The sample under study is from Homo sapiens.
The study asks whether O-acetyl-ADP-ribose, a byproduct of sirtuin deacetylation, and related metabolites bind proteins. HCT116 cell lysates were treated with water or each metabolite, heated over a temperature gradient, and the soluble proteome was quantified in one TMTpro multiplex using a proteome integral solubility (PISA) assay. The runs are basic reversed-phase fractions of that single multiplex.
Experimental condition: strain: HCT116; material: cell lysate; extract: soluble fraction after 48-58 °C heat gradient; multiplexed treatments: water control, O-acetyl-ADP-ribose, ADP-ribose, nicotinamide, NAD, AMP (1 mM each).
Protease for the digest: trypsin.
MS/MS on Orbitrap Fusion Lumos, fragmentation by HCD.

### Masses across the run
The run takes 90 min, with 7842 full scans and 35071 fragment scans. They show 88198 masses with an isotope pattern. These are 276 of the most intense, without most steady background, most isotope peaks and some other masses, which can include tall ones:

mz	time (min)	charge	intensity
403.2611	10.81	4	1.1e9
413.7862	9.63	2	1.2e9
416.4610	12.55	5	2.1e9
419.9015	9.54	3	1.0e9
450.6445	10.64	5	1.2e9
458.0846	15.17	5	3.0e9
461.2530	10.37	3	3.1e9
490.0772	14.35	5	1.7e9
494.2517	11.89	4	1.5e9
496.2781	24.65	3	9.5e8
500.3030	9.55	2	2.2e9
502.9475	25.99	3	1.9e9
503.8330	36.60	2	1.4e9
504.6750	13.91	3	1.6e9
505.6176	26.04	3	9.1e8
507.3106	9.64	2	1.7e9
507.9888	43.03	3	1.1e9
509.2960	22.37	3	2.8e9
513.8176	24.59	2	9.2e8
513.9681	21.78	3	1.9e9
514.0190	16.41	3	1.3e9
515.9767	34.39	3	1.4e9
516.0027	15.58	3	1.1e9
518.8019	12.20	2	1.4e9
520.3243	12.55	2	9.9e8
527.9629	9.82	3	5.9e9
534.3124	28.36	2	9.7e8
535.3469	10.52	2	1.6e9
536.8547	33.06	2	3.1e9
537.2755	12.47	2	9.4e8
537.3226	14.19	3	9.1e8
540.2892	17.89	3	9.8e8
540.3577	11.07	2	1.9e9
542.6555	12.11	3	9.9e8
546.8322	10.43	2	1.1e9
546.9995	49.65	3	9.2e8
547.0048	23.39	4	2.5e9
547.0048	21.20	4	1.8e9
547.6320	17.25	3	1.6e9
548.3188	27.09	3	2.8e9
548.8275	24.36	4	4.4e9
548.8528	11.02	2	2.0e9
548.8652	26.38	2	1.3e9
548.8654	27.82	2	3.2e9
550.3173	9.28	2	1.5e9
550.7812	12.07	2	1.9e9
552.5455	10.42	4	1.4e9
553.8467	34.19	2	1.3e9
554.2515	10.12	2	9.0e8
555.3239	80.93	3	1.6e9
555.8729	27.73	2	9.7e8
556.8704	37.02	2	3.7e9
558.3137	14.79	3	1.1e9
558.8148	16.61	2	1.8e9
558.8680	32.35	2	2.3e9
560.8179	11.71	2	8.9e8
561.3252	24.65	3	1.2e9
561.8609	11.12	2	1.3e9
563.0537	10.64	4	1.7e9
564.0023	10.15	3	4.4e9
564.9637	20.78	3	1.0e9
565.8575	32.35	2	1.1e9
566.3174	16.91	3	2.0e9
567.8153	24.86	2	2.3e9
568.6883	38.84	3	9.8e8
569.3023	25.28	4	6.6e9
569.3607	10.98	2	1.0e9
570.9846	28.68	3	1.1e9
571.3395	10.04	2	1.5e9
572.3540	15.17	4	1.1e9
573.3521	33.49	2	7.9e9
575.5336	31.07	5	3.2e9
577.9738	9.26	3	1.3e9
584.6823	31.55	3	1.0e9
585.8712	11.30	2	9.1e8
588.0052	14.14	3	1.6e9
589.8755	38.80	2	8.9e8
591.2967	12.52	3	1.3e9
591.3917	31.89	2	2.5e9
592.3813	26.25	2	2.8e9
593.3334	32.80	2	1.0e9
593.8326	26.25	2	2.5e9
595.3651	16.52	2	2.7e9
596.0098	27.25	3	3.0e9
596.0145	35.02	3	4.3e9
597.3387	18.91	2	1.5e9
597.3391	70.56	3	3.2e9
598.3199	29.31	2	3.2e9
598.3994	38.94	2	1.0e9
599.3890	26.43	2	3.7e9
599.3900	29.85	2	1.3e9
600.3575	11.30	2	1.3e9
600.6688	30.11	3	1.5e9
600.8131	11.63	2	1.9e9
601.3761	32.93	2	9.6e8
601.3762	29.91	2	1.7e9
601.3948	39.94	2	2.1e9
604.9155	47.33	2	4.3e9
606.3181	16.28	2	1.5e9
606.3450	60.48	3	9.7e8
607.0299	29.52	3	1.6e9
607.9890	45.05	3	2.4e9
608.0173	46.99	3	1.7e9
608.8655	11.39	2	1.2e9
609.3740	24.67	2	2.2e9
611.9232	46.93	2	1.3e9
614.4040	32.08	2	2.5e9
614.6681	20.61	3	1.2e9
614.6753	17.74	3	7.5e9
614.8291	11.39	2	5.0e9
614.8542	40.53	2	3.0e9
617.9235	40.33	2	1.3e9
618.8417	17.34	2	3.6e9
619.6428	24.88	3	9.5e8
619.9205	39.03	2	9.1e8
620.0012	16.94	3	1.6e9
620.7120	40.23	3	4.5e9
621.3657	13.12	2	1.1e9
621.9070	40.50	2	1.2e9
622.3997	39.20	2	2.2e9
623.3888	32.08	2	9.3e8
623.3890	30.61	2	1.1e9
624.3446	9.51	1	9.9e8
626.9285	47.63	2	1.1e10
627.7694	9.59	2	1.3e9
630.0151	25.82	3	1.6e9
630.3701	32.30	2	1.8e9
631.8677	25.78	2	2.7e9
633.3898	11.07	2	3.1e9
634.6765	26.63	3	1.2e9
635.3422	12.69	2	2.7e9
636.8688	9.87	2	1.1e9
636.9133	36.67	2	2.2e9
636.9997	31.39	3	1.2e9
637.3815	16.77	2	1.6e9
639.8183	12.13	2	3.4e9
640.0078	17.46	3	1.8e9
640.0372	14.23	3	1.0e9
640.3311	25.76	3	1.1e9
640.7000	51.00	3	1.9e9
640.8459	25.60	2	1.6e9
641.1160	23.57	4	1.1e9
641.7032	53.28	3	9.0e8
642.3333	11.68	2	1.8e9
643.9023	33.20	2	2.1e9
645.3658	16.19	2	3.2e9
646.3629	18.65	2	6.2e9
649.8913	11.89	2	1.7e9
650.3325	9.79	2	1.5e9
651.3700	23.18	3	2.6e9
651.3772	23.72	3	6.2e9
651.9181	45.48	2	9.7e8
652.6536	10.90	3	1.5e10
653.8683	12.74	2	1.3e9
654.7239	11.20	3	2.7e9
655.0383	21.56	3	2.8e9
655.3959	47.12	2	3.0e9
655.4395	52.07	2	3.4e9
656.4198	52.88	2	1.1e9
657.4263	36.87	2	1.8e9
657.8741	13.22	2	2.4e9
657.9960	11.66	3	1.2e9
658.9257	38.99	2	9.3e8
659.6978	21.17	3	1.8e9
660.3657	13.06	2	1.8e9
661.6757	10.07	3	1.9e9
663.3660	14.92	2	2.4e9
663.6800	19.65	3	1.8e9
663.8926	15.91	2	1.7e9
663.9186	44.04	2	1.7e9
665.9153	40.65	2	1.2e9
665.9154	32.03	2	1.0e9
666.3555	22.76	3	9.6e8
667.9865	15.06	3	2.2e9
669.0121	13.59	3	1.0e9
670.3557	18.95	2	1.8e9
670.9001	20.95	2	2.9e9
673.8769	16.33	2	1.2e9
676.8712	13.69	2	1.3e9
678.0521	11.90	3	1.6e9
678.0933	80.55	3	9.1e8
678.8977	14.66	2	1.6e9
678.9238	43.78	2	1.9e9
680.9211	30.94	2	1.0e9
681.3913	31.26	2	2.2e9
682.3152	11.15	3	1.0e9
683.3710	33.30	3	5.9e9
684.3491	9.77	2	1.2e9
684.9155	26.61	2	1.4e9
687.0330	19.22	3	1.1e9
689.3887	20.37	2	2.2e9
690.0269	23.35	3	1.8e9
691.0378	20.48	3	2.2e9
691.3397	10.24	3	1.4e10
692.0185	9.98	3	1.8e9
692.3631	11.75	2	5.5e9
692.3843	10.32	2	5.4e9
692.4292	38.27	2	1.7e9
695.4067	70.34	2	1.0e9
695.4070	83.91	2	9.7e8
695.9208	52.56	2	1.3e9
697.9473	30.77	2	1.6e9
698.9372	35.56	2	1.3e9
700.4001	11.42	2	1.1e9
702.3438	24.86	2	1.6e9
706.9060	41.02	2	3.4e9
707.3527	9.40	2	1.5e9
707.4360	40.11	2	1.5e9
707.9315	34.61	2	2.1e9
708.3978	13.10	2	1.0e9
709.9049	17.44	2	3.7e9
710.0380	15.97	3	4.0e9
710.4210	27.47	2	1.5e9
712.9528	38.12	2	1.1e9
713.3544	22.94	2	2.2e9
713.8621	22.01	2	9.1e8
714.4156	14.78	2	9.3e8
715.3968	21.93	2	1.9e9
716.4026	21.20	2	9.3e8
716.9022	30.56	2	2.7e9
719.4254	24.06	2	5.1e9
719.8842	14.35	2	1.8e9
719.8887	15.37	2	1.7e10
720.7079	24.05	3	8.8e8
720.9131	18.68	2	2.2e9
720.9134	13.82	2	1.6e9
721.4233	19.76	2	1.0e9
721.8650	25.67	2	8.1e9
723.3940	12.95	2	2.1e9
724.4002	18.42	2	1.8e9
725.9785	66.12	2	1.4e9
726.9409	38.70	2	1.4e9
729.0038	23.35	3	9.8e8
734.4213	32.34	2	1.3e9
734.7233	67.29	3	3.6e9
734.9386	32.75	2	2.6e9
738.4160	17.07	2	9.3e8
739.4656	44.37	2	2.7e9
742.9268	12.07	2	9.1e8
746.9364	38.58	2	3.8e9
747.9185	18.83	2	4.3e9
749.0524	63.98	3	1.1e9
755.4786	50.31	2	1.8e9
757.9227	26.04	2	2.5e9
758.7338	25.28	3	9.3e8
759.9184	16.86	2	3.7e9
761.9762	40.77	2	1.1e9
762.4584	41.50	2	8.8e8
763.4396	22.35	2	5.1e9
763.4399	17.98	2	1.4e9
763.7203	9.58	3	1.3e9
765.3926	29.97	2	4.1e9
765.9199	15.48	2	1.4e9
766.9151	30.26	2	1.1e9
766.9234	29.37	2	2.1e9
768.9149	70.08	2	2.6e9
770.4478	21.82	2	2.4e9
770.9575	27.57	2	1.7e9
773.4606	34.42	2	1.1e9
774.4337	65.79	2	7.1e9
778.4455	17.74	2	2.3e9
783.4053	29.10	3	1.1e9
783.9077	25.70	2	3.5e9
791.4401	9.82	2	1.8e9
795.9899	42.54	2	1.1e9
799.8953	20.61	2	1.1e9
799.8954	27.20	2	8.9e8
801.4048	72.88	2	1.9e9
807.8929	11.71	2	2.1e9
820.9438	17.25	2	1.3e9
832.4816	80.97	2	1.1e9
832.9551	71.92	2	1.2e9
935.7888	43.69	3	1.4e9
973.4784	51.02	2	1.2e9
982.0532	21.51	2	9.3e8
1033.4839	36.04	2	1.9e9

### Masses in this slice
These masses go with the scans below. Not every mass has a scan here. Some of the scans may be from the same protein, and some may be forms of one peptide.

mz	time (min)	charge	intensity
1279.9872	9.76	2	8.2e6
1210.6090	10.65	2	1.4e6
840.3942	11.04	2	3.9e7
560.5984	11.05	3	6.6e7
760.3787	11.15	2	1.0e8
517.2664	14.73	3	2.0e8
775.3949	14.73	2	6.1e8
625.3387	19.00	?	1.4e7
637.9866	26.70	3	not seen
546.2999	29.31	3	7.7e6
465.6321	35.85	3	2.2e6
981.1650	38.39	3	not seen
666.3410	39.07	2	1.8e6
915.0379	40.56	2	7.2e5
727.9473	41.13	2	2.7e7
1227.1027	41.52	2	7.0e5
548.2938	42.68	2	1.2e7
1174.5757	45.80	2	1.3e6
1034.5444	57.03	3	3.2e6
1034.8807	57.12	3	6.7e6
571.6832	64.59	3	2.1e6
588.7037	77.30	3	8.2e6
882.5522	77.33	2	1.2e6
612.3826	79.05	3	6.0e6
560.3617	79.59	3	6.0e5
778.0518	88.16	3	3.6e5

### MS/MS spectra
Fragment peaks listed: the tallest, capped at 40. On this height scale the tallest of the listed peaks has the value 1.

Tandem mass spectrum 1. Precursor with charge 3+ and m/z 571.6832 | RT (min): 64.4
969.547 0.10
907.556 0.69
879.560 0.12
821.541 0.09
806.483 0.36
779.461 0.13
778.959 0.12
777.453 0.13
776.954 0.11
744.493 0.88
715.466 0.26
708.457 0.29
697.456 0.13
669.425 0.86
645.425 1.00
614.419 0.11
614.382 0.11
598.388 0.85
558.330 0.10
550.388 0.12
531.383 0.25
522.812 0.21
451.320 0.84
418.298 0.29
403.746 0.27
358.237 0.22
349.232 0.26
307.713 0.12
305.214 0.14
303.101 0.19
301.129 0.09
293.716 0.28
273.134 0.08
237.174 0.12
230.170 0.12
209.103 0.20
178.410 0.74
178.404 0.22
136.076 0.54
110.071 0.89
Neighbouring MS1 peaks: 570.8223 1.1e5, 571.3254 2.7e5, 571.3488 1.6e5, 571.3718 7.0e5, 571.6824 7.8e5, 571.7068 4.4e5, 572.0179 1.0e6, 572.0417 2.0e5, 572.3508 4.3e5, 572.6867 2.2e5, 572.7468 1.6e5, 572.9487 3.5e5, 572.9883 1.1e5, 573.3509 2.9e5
Possible identities:
* [TMTpro]-LLNVYHAFK[TMTpro]	near certain
Protein: ATP-dependent RNA helicase DHX15 (DHX15, O43143)
Peak annotations:
| m/z | ion |
|---|---|
| 451.32 | y1 |
| 598.39 | y2 |
| 669.43 | y3 |
| 806.48 | y4 |
| 403.75 | y4++ |
| 969.55 | y5 |
| 418.30 | b1 |
| 531.38 | b2 |
| 645.43 | b3 |
| 744.49 | b4 |
| 907.56 | b5 |
| 522.81 | b6++ |
| 558.33 | b7++ |
| 879.56 | a5 |
| 209.10 | int(HA) |
| 273.13 | int(YH-CO) |
| 301.13 | int(YH) |
| 110.07 | immonium H |
| 136.08 | immonium Y |
| 305.21 | cleaved tag |

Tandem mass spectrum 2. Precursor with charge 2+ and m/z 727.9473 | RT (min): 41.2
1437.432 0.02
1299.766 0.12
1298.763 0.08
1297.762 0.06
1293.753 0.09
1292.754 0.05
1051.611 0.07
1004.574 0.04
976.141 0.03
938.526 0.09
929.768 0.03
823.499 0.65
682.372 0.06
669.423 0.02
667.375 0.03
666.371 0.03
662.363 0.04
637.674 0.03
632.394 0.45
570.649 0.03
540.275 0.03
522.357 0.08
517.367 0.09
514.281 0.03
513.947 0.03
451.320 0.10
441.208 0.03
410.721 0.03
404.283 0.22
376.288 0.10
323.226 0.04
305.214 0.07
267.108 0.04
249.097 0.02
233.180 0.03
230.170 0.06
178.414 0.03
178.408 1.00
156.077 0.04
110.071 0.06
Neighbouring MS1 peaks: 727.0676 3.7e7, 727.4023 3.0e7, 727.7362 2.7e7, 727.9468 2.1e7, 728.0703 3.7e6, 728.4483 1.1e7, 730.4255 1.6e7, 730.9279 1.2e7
Possible identities:
* [TMTpro]-VIDPGFAK[TMTpro]	near certain
Protein: ATP-dependent RNA helicase DHX15 (DHX15, O43143)
Peak annotations:
| m/z | ion |
|---|---|
| 451.32 | y1 |
| 522.36 | y2 |
| 669.42 | y3 |
| 823.50 | y5 |
| 938.53 | y6 |
| 1051.61 | y7 |
| 404.28 | b1 |
| 517.37 | b2 |
| 632.39 | b3 |
| 1004.57 | b7 |
| 376.29 | a1 |
| 305.21 | cleaved tag |

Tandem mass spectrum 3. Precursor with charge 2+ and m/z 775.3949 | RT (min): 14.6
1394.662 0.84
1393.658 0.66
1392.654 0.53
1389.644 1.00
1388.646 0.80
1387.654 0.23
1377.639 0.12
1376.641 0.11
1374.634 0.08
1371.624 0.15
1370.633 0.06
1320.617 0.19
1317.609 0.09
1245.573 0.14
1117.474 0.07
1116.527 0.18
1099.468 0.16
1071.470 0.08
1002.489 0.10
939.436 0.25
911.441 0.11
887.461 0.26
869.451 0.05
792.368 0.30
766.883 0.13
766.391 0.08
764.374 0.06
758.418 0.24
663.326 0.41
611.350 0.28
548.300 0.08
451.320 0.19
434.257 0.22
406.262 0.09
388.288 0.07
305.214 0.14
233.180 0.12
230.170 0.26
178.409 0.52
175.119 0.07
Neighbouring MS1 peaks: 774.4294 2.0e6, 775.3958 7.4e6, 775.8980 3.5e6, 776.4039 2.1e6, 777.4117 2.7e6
Possible identities:
* [TMTpro]-ENDEFC[Carbamidomethyl]K[TMTpro]	near certain
Protein: Sorbitol dehydrogenase (SORD, Q00796)
Peak annotations:
| m/z | ion |
|---|---|
| 451.32 | y1 |
| 611.35 | y2 |
| 758.42 | y3 |
| 887.46 | y4 |
| 1002.49 | y5 |
| 1116.53 | y6 |
| 434.26 | b1 |
| 548.30 | b2 |
| 663.33 | b3 |
| 792.37 | b4 |
| 939.44 | b5 |
| 1099.47 | b6 |
| 869.45 | y4-H2O |
| 406.26 | a1 |
| 764.37 | a4 |
| 911.44 | a5 |
| 1071.47 | a6 |
| 766.39 | precursor-H2O++ |
| 766.88 | precursor-NH3++ |
| 305.21 | cleaved tag |

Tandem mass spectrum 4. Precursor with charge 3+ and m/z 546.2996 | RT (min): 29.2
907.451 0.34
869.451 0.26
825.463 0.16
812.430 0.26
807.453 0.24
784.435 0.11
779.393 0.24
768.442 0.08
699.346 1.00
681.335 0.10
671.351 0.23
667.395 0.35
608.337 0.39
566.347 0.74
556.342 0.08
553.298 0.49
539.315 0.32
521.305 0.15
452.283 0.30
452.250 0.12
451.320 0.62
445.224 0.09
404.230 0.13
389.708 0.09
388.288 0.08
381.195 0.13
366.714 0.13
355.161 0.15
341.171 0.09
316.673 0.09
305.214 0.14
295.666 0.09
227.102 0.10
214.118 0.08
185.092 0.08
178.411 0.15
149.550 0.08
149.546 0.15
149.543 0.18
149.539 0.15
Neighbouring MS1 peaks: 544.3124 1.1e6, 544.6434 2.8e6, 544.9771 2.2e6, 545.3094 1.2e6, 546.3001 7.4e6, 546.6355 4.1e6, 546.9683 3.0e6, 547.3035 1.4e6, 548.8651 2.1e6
Possible identities:
* [TMTpro]-FSC[Carbamidomethyl]LGTTDK[TMTpro]	near certain
Protein: Protein ILRUN (ILRUN, Q9H6K1)
Peak annotations:
| m/z | ion |
|---|---|
| 451.32 | y1 |
| 566.35 | y2 |
| 667.40 | y3 |
| 768.44 | y4 |
| 825.46 | y5 |
| 452.28 | b1 |
| 539.32 | b2 |
| 699.35 | b3 |
| 812.43 | b4 |
| 869.45 | b5 |
| 807.45 | y5-H2O |
| 404.23 | y5-H2O++ |
| 521.31 | b2-H2O |
| 681.34 | b3-H2O |
| 671.35 | a3 |
| 784.44 | a4 |
| 305.21 | cleaved tag |

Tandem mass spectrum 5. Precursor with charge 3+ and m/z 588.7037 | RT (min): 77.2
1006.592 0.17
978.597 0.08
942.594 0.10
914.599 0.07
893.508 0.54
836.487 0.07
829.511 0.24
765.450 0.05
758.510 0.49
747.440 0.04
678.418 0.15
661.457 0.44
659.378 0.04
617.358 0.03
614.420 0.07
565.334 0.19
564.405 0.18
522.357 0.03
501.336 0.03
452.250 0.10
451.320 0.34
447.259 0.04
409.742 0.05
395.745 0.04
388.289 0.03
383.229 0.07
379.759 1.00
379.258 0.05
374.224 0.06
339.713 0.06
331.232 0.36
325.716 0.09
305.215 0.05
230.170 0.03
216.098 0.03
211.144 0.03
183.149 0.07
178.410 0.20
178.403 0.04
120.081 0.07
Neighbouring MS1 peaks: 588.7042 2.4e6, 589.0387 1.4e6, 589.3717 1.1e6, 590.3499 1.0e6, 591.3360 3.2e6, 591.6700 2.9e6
Possible identities:
* [TMTpro]-M[Oxidation]LISAGLPPLK[TMTpro]	near certain
Protein: ATP-dependent RNA helicase DHX15 (DHX15, O43143)
Peak annotations:
| m/z | ion |
|---|---|
| 451.32 | y1 |
| 564.41 | y2 |
| 661.46 | y3 |
| 331.23 | y3++ |
| 758.51 | y4 |
| 379.76 | y4++ |
| 452.25 | b1 |
| 565.33 | b2 |
| 678.42 | b3 |
| 765.45 | b4 |
| 836.49 | b5 |
| 893.51 | b6 |
| 1006.59 | b7 |
| 501.34 | b2-CH4SO |
| 614.42 | b3-CH4SO |
| 747.44 | b4-H2O |
| 829.51 | b6-CH4SO |
| 942.59 | b7-CH4SO |
| 978.60 | a7 |
| 183.15 | int(LP-CO) |
| 211.14 | int(LP) |
| 216.10 | int(SAG) |
| 305.22 | cleaved tag |

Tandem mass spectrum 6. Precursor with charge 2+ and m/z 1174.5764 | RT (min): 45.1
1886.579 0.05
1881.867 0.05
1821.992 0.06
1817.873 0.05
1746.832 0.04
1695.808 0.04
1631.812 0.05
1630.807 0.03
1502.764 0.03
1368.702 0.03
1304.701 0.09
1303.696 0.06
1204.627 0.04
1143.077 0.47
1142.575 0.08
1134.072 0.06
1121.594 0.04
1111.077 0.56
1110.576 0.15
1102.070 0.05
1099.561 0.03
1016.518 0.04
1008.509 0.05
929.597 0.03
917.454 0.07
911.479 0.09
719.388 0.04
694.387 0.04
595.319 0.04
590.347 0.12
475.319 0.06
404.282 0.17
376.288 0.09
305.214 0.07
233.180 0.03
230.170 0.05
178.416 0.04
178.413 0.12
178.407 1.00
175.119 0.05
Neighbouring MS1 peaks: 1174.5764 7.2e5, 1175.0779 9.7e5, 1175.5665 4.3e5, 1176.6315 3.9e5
Possible identities:
* [TMTpro]-VADEM[Oxidation]DVM[Oxidation]LGQEVGYSIR	near certain
Protein: ATP-dependent RNA helicase DHX15 (DHX15, O43143)
Peak annotations:
| m/z | ion |
|---|---|
| 175.12 | y1 |
| 595.32 | y5 |
| 694.39 | y6 |
| 1008.51 | y9 |
| 1121.59 | y10 |
| 404.28 | b1 |
| 475.32 | b2 |
| 590.35 | b3 |
| 719.39 | b4 |
| 1204.63 | y11-CH4SO |
| 1303.70 | y12-CH4SO |
| 917.45 | b6-CH4SO |
| 1016.52 | b7-CH4SO |
| 376.29 | a1 |
| 1142.58 | precursor-CH4SO++ |
| 305.21 | cleaved tag |
| 1304.70 | y12-CH4SO iso1 |

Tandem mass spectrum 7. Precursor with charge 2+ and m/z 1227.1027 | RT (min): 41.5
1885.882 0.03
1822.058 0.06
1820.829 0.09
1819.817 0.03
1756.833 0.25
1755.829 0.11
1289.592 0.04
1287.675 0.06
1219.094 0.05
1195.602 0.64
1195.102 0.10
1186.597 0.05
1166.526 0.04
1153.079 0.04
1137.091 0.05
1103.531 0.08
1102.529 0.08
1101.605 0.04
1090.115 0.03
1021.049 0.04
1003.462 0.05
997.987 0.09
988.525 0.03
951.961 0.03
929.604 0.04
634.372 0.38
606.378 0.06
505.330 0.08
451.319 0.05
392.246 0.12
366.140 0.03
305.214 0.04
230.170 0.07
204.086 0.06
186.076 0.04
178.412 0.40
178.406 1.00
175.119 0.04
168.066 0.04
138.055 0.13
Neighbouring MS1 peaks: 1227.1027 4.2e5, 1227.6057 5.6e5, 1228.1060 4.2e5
Possible identities:
* [TMTpro]-SLEPQEIADVSVQM[Oxidation]C[Carbamidomethyl]SPSR	very likely
Protein: Protein ILRUN (ILRUN, Q9H6K1)
Peak annotations:
| m/z | ion |
|---|---|
| 175.12 | y1 |
| 1166.53 | y10 |
| 1819.82 | y16 |
| 392.25 | b1 |
| 505.33 | b2 |
| 634.37 | b3 |
| 988.53 | b6 |
| 1101.61 | b7 |
| 1287.68 | b9 |
| 1003.46 | y9-CH4SO |
| 1102.53 | y10-CH4SO |
| 1755.83 | y16-CH4SO |
| 606.38 | a3 |
| 1195.10 | precursor-CH4SO++ |
| 305.21 | cleaved tag |
| 1103.53 | y10-CH4SO iso1 |

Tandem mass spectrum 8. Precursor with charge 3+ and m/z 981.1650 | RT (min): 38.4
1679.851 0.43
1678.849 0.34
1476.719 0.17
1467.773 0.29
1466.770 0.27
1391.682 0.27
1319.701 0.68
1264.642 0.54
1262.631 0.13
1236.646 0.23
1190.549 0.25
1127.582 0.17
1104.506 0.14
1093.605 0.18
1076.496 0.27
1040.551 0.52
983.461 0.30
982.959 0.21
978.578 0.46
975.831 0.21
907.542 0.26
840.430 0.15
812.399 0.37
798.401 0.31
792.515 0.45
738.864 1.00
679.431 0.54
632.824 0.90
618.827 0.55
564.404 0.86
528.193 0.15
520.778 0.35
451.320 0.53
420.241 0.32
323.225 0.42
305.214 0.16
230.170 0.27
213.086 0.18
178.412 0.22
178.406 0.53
Possible identities: unassigned

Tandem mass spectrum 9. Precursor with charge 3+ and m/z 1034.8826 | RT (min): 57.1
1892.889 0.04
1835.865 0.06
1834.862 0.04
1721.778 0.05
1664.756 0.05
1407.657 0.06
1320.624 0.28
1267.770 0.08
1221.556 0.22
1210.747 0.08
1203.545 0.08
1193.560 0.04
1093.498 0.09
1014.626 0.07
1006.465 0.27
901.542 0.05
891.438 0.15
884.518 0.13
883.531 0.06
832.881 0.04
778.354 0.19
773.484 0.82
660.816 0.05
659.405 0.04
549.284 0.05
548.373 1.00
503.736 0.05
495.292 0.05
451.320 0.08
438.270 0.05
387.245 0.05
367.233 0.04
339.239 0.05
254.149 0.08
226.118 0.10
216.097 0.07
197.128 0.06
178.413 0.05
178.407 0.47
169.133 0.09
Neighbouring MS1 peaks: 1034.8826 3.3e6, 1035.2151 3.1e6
Possible identities:
* [TMTpro]-EDNDLDSQVSQEGLGPVLQPQPK[TMTpro] with an M+1 precursor	near certain
Protein: HCLS1-associated protein X-1 (HAX1, O00165)
Peak annotations:
| m/z | ion |
|---|---|
| 451.32 | y1 |
| 548.37 | y2 |
| 773.48 | y4 |
| 387.25 | y4++ |
| 901.54 | y5 |
| 1014.63 | y6 |
| 1210.75 | y8 |
| 1267.77 | y9 |
| 549.28 | b2 |
| 778.35 | b4 |
| 891.44 | b5 |
| 1006.47 | b6 |
| 1093.50 | b7 |
| 1221.56 | b8 |
| 1320.62 | b9 |
| 1407.66 | b10 |
| 1664.76 | b12 |
| 1721.78 | b13 |
| 1834.86 | b14 |
| 659.41 | y3-NH3 |
| 884.52 | y5-NH3 |
| 1203.55 | b8-H2O |
| 1193.56 | a8 |
| 169.13 | int(PV-CO) |
| 197.13 | int(PV) |
| 216.10 | int(SQ) |
| 226.12 | int(QP) |
| 254.15 | int(GPV) |
| 367.23 | int(LGPV) |
| 438.27 | int(PVLQ) |
| 1835.87 | b14 iso1 |

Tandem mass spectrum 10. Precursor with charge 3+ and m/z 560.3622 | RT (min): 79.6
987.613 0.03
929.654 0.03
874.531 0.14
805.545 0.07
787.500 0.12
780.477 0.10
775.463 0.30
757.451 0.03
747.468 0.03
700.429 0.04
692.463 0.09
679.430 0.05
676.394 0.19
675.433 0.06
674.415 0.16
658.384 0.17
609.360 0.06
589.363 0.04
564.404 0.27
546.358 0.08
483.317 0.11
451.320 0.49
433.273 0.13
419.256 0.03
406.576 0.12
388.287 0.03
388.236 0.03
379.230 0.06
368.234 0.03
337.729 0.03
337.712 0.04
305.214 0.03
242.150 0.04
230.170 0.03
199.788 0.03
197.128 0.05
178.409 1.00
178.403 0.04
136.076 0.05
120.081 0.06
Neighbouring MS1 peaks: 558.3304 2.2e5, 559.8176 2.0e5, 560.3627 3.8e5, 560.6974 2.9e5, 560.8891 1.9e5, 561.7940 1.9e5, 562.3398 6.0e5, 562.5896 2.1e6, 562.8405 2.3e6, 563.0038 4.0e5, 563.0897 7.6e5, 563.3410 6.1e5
Possible identities:
* [TMTpro]-NLGSVVLQLK[TMTpro]	near certain
Protein: ATP-dependent RNA helicase DHX15 (DHX15, O43143)
Peak annotations:
| m/z | ion |
|---|---|
| 451.32 | y1 |
| 564.40 | y2 |
| 692.46 | y3 |
| 805.55 | y4 |
| 419.26 | b1 |
| 589.36 | b3 |
| 676.39 | b4 |
| 775.46 | b5 |
| 874.53 | b6 |
| 987.61 | b7 |
| 675.43 | y3-NH3 |
| 658.38 | b4-H2O |
| 757.45 | b5-H2O |
| 747.47 | a5 |
| 242.15 | int(LQ) |
| 305.21 | cleaved tag |

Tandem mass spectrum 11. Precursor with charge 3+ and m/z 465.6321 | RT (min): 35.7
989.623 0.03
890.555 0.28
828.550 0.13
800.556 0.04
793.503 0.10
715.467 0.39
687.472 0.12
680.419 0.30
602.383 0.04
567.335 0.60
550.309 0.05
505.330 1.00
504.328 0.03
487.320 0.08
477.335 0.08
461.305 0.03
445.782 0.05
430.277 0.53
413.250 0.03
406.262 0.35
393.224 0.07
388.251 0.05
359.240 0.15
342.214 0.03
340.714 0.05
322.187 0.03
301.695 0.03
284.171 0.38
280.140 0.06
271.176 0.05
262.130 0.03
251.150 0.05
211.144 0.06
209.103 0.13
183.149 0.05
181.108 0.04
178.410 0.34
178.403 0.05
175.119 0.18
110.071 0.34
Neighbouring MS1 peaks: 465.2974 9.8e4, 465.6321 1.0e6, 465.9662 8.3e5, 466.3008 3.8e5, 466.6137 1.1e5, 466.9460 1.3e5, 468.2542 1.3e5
Possible identities:
* [TMTpro]-TVPLLHAAIR	near certain
Protein: Sorbitol dehydrogenase (SORD, Q00796)
Peak annotations:
| m/z | ion |
|---|---|
| 175.12 | y1 |
| 359.24 | y3 |
| 430.28 | y4 |
| 567.34 | y5 |
| 284.17 | y5++ |
| 680.42 | y6 |
| 340.71 | y6++ |
| 793.50 | y7 |
| 890.56 | y8 |
| 445.78 | y8++ |
| 989.62 | y9 |
| 406.26 | b1 |
| 505.33 | b2 |
| 602.38 | b3 |
| 715.47 | b4 |
| 828.55 | b5 |
| 271.18 | y2-NH3 |
| 342.21 | y3-NH3 |
| 413.25 | y4-NH3 |
| 550.31 | y5-NH3 |
| 487.32 | b2-H2O |
| 477.34 | a2 |
| 687.47 | a4 |
| 800.56 | a5 |
| 181.11 | int(HA-CO) |
| 183.15 | int(PL-CO) |
| 209.10 | int(HA) |
| 211.14 | int(PL) |
| 251.15 | int(LH) |
| 280.14 | int(HAA) |
| 322.19 | int(LHA) |
| 393.22 | int(LHAA) |
| 110.07 | immonium H |

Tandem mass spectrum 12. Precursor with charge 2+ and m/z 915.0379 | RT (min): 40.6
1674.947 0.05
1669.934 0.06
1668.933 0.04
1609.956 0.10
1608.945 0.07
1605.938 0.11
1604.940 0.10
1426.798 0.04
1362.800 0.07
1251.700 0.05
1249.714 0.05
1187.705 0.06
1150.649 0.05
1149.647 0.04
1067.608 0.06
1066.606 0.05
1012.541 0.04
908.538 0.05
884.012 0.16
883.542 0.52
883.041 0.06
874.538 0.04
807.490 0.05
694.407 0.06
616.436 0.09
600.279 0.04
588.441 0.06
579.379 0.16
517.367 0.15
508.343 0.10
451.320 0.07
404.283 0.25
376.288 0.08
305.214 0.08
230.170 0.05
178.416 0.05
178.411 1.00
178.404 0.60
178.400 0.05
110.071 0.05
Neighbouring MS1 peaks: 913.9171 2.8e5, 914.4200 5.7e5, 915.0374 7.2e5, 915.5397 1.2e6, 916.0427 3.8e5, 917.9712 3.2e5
Possible identities:
* [TMTpro]-VIVM[Oxidation]SATLDAGK[TMTpro]	near certain
Protein: ATP-dependent RNA helicase DHX15 (DHX15, O43143)
Peak annotations:
| m/z | ion |
|---|---|
| 451.32 | y1 |
| 508.34 | y2 |
| 579.38 | y3 |
| 694.41 | y4 |
| 807.49 | y5 |
| 908.54 | y6 |
| 1066.61 | y8 |
| 404.28 | b1 |
| 517.37 | b2 |
| 616.44 | b3 |
| 1149.65 | y9-CH4SO |
| 376.29 | a1 |
| 588.44 | a3 |
| 883.04 | precursor-CH4SO++ |
| 305.21 | cleaved tag |
| 1067.61 | y8 iso1 |
| 1150.65 | y9-CH4SO iso1 |

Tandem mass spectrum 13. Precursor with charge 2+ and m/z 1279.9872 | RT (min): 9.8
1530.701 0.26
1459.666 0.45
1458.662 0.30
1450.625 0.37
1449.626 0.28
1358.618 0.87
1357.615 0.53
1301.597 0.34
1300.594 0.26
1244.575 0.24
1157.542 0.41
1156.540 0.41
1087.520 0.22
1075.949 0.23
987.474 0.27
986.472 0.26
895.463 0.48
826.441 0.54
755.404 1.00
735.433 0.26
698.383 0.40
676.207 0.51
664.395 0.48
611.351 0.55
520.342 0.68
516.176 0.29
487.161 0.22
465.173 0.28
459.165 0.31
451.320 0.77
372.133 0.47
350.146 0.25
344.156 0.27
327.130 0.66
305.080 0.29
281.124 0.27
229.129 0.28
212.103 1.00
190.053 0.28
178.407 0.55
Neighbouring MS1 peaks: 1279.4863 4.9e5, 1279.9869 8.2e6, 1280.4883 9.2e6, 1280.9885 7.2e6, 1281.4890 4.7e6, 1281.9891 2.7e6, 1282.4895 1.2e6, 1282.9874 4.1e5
Possible identities:
* [Acetyl]-M[Oxidation]DPNC[Carbamidomethyl]SC[Carbamidomethyl]ATGGSC[Carbamidomethyl]SC[Carbamidomethyl]ASSC[Carbamidomethyl]K[TMTpro]	very likely
Protein: Metallothionein-1L (MT1L, Q93083)
Peak annotations:
| m/z | ion |
|---|---|
| 451.32 | y1 |
| 611.35 | y2 |
| 698.38 | y3 |
| 190.05 | b1 |
| 305.08 | b2 |
| 516.18 | b4 |
| 676.21 | b5 |

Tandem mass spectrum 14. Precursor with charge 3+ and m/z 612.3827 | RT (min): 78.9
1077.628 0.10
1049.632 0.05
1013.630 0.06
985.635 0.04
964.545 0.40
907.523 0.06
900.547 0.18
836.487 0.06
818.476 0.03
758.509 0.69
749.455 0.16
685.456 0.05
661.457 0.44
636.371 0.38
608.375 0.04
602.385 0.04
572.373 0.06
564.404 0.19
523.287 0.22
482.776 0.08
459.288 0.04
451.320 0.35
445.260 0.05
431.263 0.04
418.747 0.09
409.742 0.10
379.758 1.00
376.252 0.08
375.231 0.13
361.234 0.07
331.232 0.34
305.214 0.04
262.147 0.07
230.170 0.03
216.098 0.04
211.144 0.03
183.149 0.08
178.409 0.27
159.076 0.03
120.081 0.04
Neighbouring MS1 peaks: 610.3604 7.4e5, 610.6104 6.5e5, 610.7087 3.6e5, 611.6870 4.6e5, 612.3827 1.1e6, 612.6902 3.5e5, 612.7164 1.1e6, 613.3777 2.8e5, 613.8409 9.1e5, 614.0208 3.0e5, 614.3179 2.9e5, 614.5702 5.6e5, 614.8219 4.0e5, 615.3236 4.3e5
Compared with scan 5, the neutral mass is about 71.04 Da heavier. Recurring here: scan 5's y1, y2, y3, y3++, y4 and y4++. Shifted by that mass: that scan's b1 to 523.29 (b2 here), b2 to 636.37 (b3 here), b3 to 749.46 (b4 here), b4 to 836.49 (b5 here), b5 to 907.52 (b6 here).
Possible identities:
* [TMTpro]-AM[Oxidation]LISAGLPPLK[TMTpro]	near certain
Protein: ATP-dependent RNA helicase DHX15 (DHX15, O43143)
Peak annotations:
| m/z | ion |
|---|---|
| 451.32 | y1 |
| 564.40 | y2 |
| 661.46 | y3 |
| 331.23 | y3++ |
| 758.51 | y4 |
| 379.76 | y4++ |
| 376.25 | b1 |
| 523.29 | b2 |
| 636.37 | b3 |
| 749.46 | b4 |
| 836.49 | b5 |
| 907.52 | b6 |
| 964.55 | b7 |
| 1077.63 | b8 |
| 459.29 | b2-CH4SO |
| 572.37 | b3-CH4SO |
| 685.46 | b4-CH4SO |
| 818.48 | b5-H2O |
| 900.55 | b7-CH4SO |
| 1013.63 | b8-CH4SO |
| 608.38 | a3 |
| 1049.63 | a8 |
| 159.08 | int(SA) |
| 183.15 | int(LP-CO) |
| 211.14 | int(LP) |
| 216.10 | int(SAG) |
| 305.21 | cleaved tag |

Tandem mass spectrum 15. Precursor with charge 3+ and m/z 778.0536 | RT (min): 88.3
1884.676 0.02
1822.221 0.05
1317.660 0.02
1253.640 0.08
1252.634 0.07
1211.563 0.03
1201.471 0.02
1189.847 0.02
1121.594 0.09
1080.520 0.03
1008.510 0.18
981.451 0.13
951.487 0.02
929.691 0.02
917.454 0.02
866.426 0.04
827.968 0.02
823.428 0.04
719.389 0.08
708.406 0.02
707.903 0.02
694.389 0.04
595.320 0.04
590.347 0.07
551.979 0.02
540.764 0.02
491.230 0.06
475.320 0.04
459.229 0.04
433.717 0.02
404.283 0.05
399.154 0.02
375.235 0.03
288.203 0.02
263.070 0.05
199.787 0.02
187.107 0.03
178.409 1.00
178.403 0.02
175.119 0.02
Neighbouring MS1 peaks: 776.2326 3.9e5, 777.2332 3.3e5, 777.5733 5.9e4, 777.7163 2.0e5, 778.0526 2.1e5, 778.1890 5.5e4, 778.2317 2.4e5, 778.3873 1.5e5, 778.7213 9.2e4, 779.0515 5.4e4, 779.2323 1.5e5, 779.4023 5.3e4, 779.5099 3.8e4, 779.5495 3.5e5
Compared with scan 6, this peptide measures about 16.00 Da lighter. Recurring here: scan 6's b2, b3, b4, y1, y5, y6, y9 and y10.
Possible identities:
* [TMTpro]-VADEM[Oxidation]DVMLGQEVGYSIR	near certain
Protein: ATP-dependent RNA helicase DHX15 (DHX15, O43143)
Peak annotations:
| m/z | ion |
|---|---|
| 175.12 | y1 |
| 288.20 | y2 |
| 375.24 | y3 |
| 595.32 | y5 |
| 694.39 | y6 |
| 823.43 | y7 |
| 951.49 | y8 |
| 1008.51 | y9 |
| 1121.59 | y10 |
| 1252.63 | y11 |
| 404.28 | b1 |
| 475.32 | b2 |
| 590.35 | b3 |
| 719.39 | b4 |
| 866.43 | b5 |
| 981.45 | b6 |
| 1080.52 | b7 |
| 1211.56 | b8 |
| 917.45 | b6-CH4SO |
| 1317.66 | b10-CH4SO |
| 459.23 | int(DVML) |
| 1253.64 | y11 iso1 |

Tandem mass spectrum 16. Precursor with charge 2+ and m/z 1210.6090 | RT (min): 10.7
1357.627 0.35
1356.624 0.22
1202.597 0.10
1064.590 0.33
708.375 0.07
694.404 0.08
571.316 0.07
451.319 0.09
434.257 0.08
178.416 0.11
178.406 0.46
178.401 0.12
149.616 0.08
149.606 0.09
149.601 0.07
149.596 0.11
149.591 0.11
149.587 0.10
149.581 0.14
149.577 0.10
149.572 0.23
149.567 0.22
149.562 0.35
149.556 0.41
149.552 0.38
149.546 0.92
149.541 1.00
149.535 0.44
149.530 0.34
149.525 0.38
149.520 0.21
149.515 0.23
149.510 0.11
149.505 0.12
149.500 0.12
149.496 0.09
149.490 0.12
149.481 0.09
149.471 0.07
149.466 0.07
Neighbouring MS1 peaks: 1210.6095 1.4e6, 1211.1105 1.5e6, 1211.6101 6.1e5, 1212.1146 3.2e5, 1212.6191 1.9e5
Possible identities:
* [TMTpro]-EHHNGNFTDPSSVNEK[TMTpro]	very likely
Protein: Vacuole membrane protein 1 (VMP1, Q96GC9)
Peak annotations:
| m/z | ion |
|---|---|
| 451.32 | y1 |
| 694.40 | y3 |
| 1064.59 | y7 |
| 434.26 | b1 |
| 571.32 | b2 |
| 708.38 | b3 |
| 1356.62 | b9 |
| 1357.63 | b9 iso1 |

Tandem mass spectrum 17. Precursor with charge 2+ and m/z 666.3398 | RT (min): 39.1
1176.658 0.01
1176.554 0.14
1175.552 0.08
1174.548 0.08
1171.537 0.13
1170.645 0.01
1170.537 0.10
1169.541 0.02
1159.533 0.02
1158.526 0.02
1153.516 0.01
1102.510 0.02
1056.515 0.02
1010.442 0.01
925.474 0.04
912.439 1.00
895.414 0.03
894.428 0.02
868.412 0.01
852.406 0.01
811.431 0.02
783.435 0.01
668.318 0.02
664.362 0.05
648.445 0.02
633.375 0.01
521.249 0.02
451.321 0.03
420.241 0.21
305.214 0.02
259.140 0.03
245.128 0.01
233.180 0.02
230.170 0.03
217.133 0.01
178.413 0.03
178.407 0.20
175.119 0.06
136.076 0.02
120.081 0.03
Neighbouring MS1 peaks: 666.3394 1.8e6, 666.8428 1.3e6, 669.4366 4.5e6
Possible identities:
* [TMTpro]-DPFFGGMTR	near certain
Protein: HCLS1-associated protein X-1 (HAX1, O00165)
Peak annotations:
| m/z | ion |
|---|---|
| 175.12 | y1 |
| 521.25 | y5 |
| 668.32 | y6 |
| 912.44 | y8 |
| 420.24 | b1 |
| 664.36 | b3 |
| 811.43 | b4 |
| 925.47 | b6 |
| 1056.52 | b7 |
| 259.14 | y2-NH3 |
| 894.43 | y8-H2O |
| 895.41 | y8-NH3 |
| 783.44 | a4 |
| 217.13 | int(PF-CO) |
| 245.13 | int(PF) |
| 120.08 | immonium F |
| 305.21 | cleaved tag |

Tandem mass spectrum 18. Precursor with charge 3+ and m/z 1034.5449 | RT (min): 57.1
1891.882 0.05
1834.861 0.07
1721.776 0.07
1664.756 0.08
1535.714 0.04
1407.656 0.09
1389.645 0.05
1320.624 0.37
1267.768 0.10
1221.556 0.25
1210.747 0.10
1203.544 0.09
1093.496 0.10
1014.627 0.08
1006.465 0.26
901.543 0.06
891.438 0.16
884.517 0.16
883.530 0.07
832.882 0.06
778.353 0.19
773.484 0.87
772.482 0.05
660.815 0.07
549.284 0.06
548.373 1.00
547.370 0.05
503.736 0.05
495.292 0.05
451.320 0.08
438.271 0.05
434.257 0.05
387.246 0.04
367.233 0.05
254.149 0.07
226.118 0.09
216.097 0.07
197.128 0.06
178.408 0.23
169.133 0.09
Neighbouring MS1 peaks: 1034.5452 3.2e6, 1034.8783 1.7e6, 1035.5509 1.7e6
Possible identities:
* [TMTpro]-EDNDLDSQVSQEGLGPVLQPQPK[TMTpro]	near certain
Protein: HCLS1-associated protein X-1 (HAX1, O00165)
Peak annotations:
| m/z | ion |
|---|---|
| 451.32 | y1 |
| 548.37 | y2 |
| 773.48 | y4 |
| 387.25 | y4++ |
| 901.54 | y5 |
| 1014.63 | y6 |
| 1210.75 | y8 |
| 1267.77 | y9 |
| 434.26 | b1 |
| 549.28 | b2 |
| 778.35 | b4 |
| 891.44 | b5 |
| 1006.47 | b6 |
| 1093.50 | b7 |
| 1221.56 | b8 |
| 1320.62 | b9 |
| 1407.66 | b10 |
| 1535.71 | b11 |
| 1664.76 | b12 |
| 1721.78 | b13 |
| 1834.86 | b14 |
| 1891.88 | b15 |
| 884.52 | y5-NH3 |
| 1203.54 | b8-H2O |
| 1389.65 | b10-H2O |
| 169.13 | int(PV-CO) |
| 197.13 | int(PV) |
| 216.10 | int(SQ) |
| 226.12 | int(QP) |
| 254.15 | int(GPV) |
| 367.23 | int(LGPV) |
| 438.27 | int(PVLQ) |

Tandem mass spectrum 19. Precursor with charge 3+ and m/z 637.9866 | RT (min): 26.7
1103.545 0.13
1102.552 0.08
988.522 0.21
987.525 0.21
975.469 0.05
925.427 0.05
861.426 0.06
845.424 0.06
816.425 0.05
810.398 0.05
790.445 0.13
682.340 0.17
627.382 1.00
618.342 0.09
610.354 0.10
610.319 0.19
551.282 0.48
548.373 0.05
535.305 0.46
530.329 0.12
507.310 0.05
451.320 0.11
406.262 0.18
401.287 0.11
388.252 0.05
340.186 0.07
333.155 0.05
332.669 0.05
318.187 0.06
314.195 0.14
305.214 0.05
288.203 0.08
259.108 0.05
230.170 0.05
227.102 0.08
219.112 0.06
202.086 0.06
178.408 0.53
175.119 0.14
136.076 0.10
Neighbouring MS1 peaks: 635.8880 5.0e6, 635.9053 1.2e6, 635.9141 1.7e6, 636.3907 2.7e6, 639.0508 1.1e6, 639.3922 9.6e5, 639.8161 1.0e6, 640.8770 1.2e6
Possible identities:
* [TMTpro]-TEM[Oxidation]QDNT[Dehydrated]YPEILR	very likely
Protein: ATP-dependent RNA helicase DHX15 (DHX15, O43143)
Peak annotations:
| m/z | ion |
|---|---|
| 175.12 | y1 |
| 288.20 | y2 |
| 401.29 | y3 |
| 530.33 | y4 |
| 627.38 | y5 |
| 314.20 | y5++ |
| 790.45 | y6 |
| 987.53 | y8 |
| 1102.55 | y9 |
| 406.26 | b1 |
| 535.31 | b2 |
| 682.34 | b3 |
| 810.40 | b4 |
| 925.43 | b5 |
| 610.35 | y5-NH3 |
| 618.34 | b3-CH4SO |
| 861.43 | b5-CH4SO |
| 975.47 | b6-CH4SO |
| 507.31 | a2 |
| 227.10 | int(PE) |
| 340.19 | int(PEI) |
| 136.08 | immonium Y |
| 305.21 | cleaved tag |
| 988.52 | y8 iso1 |

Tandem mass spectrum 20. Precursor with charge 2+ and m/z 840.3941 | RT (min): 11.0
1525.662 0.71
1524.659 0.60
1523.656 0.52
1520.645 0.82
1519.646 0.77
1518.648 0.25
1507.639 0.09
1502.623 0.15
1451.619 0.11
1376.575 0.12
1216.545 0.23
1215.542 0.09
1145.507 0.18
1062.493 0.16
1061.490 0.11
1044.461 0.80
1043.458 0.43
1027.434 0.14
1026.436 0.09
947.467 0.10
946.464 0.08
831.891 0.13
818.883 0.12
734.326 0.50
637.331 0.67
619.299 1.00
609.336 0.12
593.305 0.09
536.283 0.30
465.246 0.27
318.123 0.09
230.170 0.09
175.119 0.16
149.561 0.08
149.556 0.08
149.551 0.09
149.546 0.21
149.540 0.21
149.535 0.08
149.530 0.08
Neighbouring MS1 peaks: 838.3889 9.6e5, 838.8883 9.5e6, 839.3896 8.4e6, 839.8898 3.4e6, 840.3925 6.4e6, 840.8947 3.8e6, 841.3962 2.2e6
Possible identities:
* [TMTpro]-C[Carbamidomethyl]ATPPDDGNLC[Carbamidomethyl]R	near certain
Protein: Sorbitol dehydrogenase (SORD, Q00796)
Peak annotations:
| m/z | ion |
|---|---|
| 175.12 | y1 |
| 619.30 | y5 |
| 734.33 | y6 |
| 1043.46 | y9 |
| 1215.54 | y11 |
| 465.25 | b1 |
| 536.28 | b2 |
| 637.33 | b3 |
| 946.46 | b6 |
| 1061.49 | b7 |
| 318.12 | y2-NH3 |
| 1026.44 | y9-NH3 |
| 609.34 | a3 |

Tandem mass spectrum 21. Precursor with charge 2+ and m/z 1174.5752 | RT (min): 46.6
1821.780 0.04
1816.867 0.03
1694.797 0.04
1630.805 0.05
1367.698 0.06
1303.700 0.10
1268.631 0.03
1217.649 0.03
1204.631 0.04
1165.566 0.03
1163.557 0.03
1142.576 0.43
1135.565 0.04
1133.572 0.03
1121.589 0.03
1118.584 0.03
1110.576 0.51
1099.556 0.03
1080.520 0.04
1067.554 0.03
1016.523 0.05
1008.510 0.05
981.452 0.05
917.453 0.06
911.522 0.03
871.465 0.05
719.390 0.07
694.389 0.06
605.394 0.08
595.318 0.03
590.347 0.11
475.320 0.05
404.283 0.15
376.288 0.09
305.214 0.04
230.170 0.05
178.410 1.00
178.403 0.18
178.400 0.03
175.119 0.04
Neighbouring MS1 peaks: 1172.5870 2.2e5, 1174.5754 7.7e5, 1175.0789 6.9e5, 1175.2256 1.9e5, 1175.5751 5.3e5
The same precursor as scan 6, but 2 min later. Recurring here: that scan's b2, b3, b4, y1, y5, y6, y9 and y10.
Possible identities:
* [TMTpro]-VADEM[Oxidation]DVM[Oxidation]LGQEVGYSIR	near certain
Protein: ATP-dependent RNA helicase DHX15 (DHX15, O43143)
Peak annotations:
| m/z | ion |
|---|---|
| 175.12 | y1 |
| 595.32 | y5 |
| 694.39 | y6 |
| 1008.51 | y9 |
| 1121.59 | y10 |
| 1268.63 | y11 |
| 1367.70 | y12 |
| 404.28 | b1 |
| 475.32 | b2 |
| 590.35 | b3 |
| 719.39 | b4 |
| 981.45 | b6 |
| 1080.52 | b7 |
| 1204.63 | y11-CH4SO |
| 1303.70 | y12-CH4SO |
| 1694.80 | y15-CH4SO |
| 917.45 | b6-CH4SO |
| 1016.52 | b7-CH4SO |
| 1163.56 | b8-CH4SO |
| 376.29 | a1 |
| 1142.58 | precursor-CH4SO++ |
| 1165.57 | precursor-H2O++ |
| 305.21 | cleaved tag |

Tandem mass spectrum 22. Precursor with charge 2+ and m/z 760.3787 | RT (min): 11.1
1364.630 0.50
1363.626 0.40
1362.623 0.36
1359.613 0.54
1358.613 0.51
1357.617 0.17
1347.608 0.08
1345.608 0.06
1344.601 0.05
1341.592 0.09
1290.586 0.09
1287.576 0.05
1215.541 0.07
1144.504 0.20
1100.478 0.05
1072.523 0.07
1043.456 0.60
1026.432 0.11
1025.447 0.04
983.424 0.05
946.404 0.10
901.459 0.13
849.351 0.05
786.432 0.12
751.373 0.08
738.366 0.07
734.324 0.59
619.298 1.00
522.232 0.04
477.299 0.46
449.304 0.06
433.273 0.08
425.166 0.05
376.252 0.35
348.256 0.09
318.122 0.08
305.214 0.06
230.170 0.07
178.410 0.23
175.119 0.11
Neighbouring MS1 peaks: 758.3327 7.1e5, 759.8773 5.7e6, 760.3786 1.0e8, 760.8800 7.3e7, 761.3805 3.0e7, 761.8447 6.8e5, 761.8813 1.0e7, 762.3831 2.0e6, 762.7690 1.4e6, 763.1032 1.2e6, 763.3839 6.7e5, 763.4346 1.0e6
Relative to scan 20, the neutral mass is about 160.03 Da lighter. The peaks in common include that scan's y1, y5, y6 and y9. Moved by the same mass: that scan's b2 to 376.25 (b1 here), b3 to 477.30 (b2 here), b6 to 786.43 (b5 here), b7 to 901.46 (b6 here).
Possible identities:
* [TMTpro]-ATPPDDGNLC[Carbamidomethyl]R	near certain
Protein: Sorbitol dehydrogenase (SORD, Q00796)
Peak annotations:
| m/z | ion |
|---|---|
| 175.12 | y1 |
| 619.30 | y5 |
| 734.32 | y6 |
| 849.35 | y7 |
| 946.40 | y8 |
| 1043.46 | y9 |
| 522.23 | y9++ |
| 1144.50 | y10 |
| 376.25 | b1 |
| 477.30 | b2 |
| 786.43 | b5 |
| 901.46 | b6 |
| 1072.52 | b8 |
| 318.12 | y2-NH3 |
| 1025.45 | y9-H2O |
| 1026.43 | y9-NH3 |
| 348.26 | a1 |
| 449.30 | a2 |
| 751.37 | precursor-H2O++ |
| 425.17 | int(PPDD) |
| 305.21 | cleaved tag |

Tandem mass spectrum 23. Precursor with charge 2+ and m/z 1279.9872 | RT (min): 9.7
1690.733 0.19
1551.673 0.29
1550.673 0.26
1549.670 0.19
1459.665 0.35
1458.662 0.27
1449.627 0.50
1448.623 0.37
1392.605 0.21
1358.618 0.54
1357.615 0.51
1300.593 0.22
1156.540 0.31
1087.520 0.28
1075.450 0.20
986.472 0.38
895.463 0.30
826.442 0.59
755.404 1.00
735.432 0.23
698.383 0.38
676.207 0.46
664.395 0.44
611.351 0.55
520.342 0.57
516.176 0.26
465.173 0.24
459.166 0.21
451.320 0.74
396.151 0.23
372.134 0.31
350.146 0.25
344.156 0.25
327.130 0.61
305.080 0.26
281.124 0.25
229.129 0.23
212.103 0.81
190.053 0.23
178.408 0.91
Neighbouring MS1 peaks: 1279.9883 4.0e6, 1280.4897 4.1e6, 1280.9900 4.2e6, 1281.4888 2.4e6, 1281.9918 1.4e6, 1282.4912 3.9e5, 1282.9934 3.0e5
Same precursor as scan 13 and at about the same time. The peaks in common include that scan's b1, b2, b4, b5, y1, y2 and y3.
Possible identities:
* [Acetyl]-M[Oxidation]DPNC[Carbamidomethyl]SC[Carbamidomethyl]ATGGSC[Carbamidomethyl]SC[Carbamidomethyl]ASSC[Carbamidomethyl]K[TMTpro]	very likely
Protein: Metallothionein-1L (MT1L, Q93083)
Peak annotations:
| m/z | ion |
|---|---|
| 451.32 | y1 |
| 611.35 | y2 |
| 698.38 | y3 |
| 190.05 | b1 |
| 305.08 | b2 |
| 516.18 | b4 |
| 676.21 | b5 |

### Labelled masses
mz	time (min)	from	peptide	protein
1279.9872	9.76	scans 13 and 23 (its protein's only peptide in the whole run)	[Acetyl]-M[Oxidation]DPNC[Carbamidomethyl]SC[Carbamidomethyl]ATGGSC[Carbamidomethyl]SC[Carbamidomethyl]ASSC[Carbamidomethyl]K[TMTpro]	MT1L (rests on one peptide)
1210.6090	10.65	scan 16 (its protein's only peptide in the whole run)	[TMTpro]-EHHNGNFTDPSSVNEK[TMTpro]	VMP1 (rests on one peptide)
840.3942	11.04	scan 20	[TMTpro]-C[Carbamidomethyl]ATPPDDGNLC[Carbamidomethyl]R	SORD
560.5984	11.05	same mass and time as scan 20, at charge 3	[TMTpro]-C[Carbamidomethyl]ATPPDDGNLC[Carbamidomethyl]R	SORD
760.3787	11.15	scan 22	[TMTpro]-ATPPDDGNLC[Carbamidomethyl]R	SORD
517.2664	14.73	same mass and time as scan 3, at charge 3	[TMTpro]-ENDEFC[Carbamidomethyl]K[TMTpro]	SORD
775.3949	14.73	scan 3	[TMTpro]-ENDEFC[Carbamidomethyl]K[TMTpro]	SORD
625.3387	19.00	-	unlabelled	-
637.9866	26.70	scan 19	[TMTpro]-TEM[Oxidation]QDNT[Dehydrated]YPEILR	DHX15
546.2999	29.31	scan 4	[TMTpro]-FSC[Carbamidomethyl]LGTTDK[TMTpro]	ILRUN
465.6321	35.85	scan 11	[TMTpro]-TVPLLHAAIR	SORD
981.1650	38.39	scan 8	unlabelled	-
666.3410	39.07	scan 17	[TMTpro]-DPFFGGMTR	HAX1
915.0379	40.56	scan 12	[TMTpro]-VIVM[Oxidation]SATLDAGK[TMTpro]	DHX15
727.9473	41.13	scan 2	[TMTpro]-VIDPGFAK[TMTpro]	DHX15
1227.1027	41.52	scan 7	[TMTpro]-SLEPQEIADVSVQM[Oxidation]C[Carbamidomethyl]SPSR	ILRUN
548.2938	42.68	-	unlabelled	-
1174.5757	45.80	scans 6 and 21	[TMTpro]-VADEM[Oxidation]DVM[Oxidation]LGQEVGYSIR	DHX15
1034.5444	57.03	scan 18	[TMTpro]-EDNDLDSQVSQEGLGPVLQPQPK[TMTpro]	HAX1
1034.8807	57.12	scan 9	[TMTpro]-EDNDLDSQVSQEGLGPVLQPQPK[TMTpro] with an M+1 precursor	HAX1
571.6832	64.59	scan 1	[TMTpro]-LLNVYHAFK[TMTpro]	DHX15
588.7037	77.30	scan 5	[TMTpro]-M[Oxidation]LISAGLPPLK[TMTpro]	DHX15
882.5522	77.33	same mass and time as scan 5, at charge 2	[TMTpro]-M[Oxidation]LISAGLPPLK[TMTpro]	DHX15
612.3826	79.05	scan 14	[TMTpro]-AM[Oxidation]LISAGLPPLK[TMTpro]	DHX15
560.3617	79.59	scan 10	[TMTpro]-NLGSVVLQLK[TMTpro]	DHX15
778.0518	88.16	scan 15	[TMTpro]-VADEM[Oxidation]DVMLGQEVGYSIR	DHX15

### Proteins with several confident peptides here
- Scans 1, 2, 5, 6, 10, 12, 14, 15, 19 and 21: 8 peptides of ATP-dependent RNA helicase DHX15 (DHX15, O43143). These scans cover residues 67-78, 205-222, 288-299, 436-443, 492-504, 506-515 and 627-635 of its 795 residues.
- Scans 3, 11, 20 and 22: 4 peptides of Sorbitol dehydrogenase (SORD, Q00796). These scans cover residues 101-107, 120-131 and 281-290 of its 357 residues.
- Scans 4 and 7: 2 peptides of Protein ILRUN (ILRUN, Q9H6K1). These scans cover residues 16-24 and 133-151 of its 298 residues.
- Scans 9, 17 and 18: 2 peptides of HCLS1-associated protein X-1 (HAX1, O00165). These scans cover residues 21-29 and 183-205 of its 279 residues.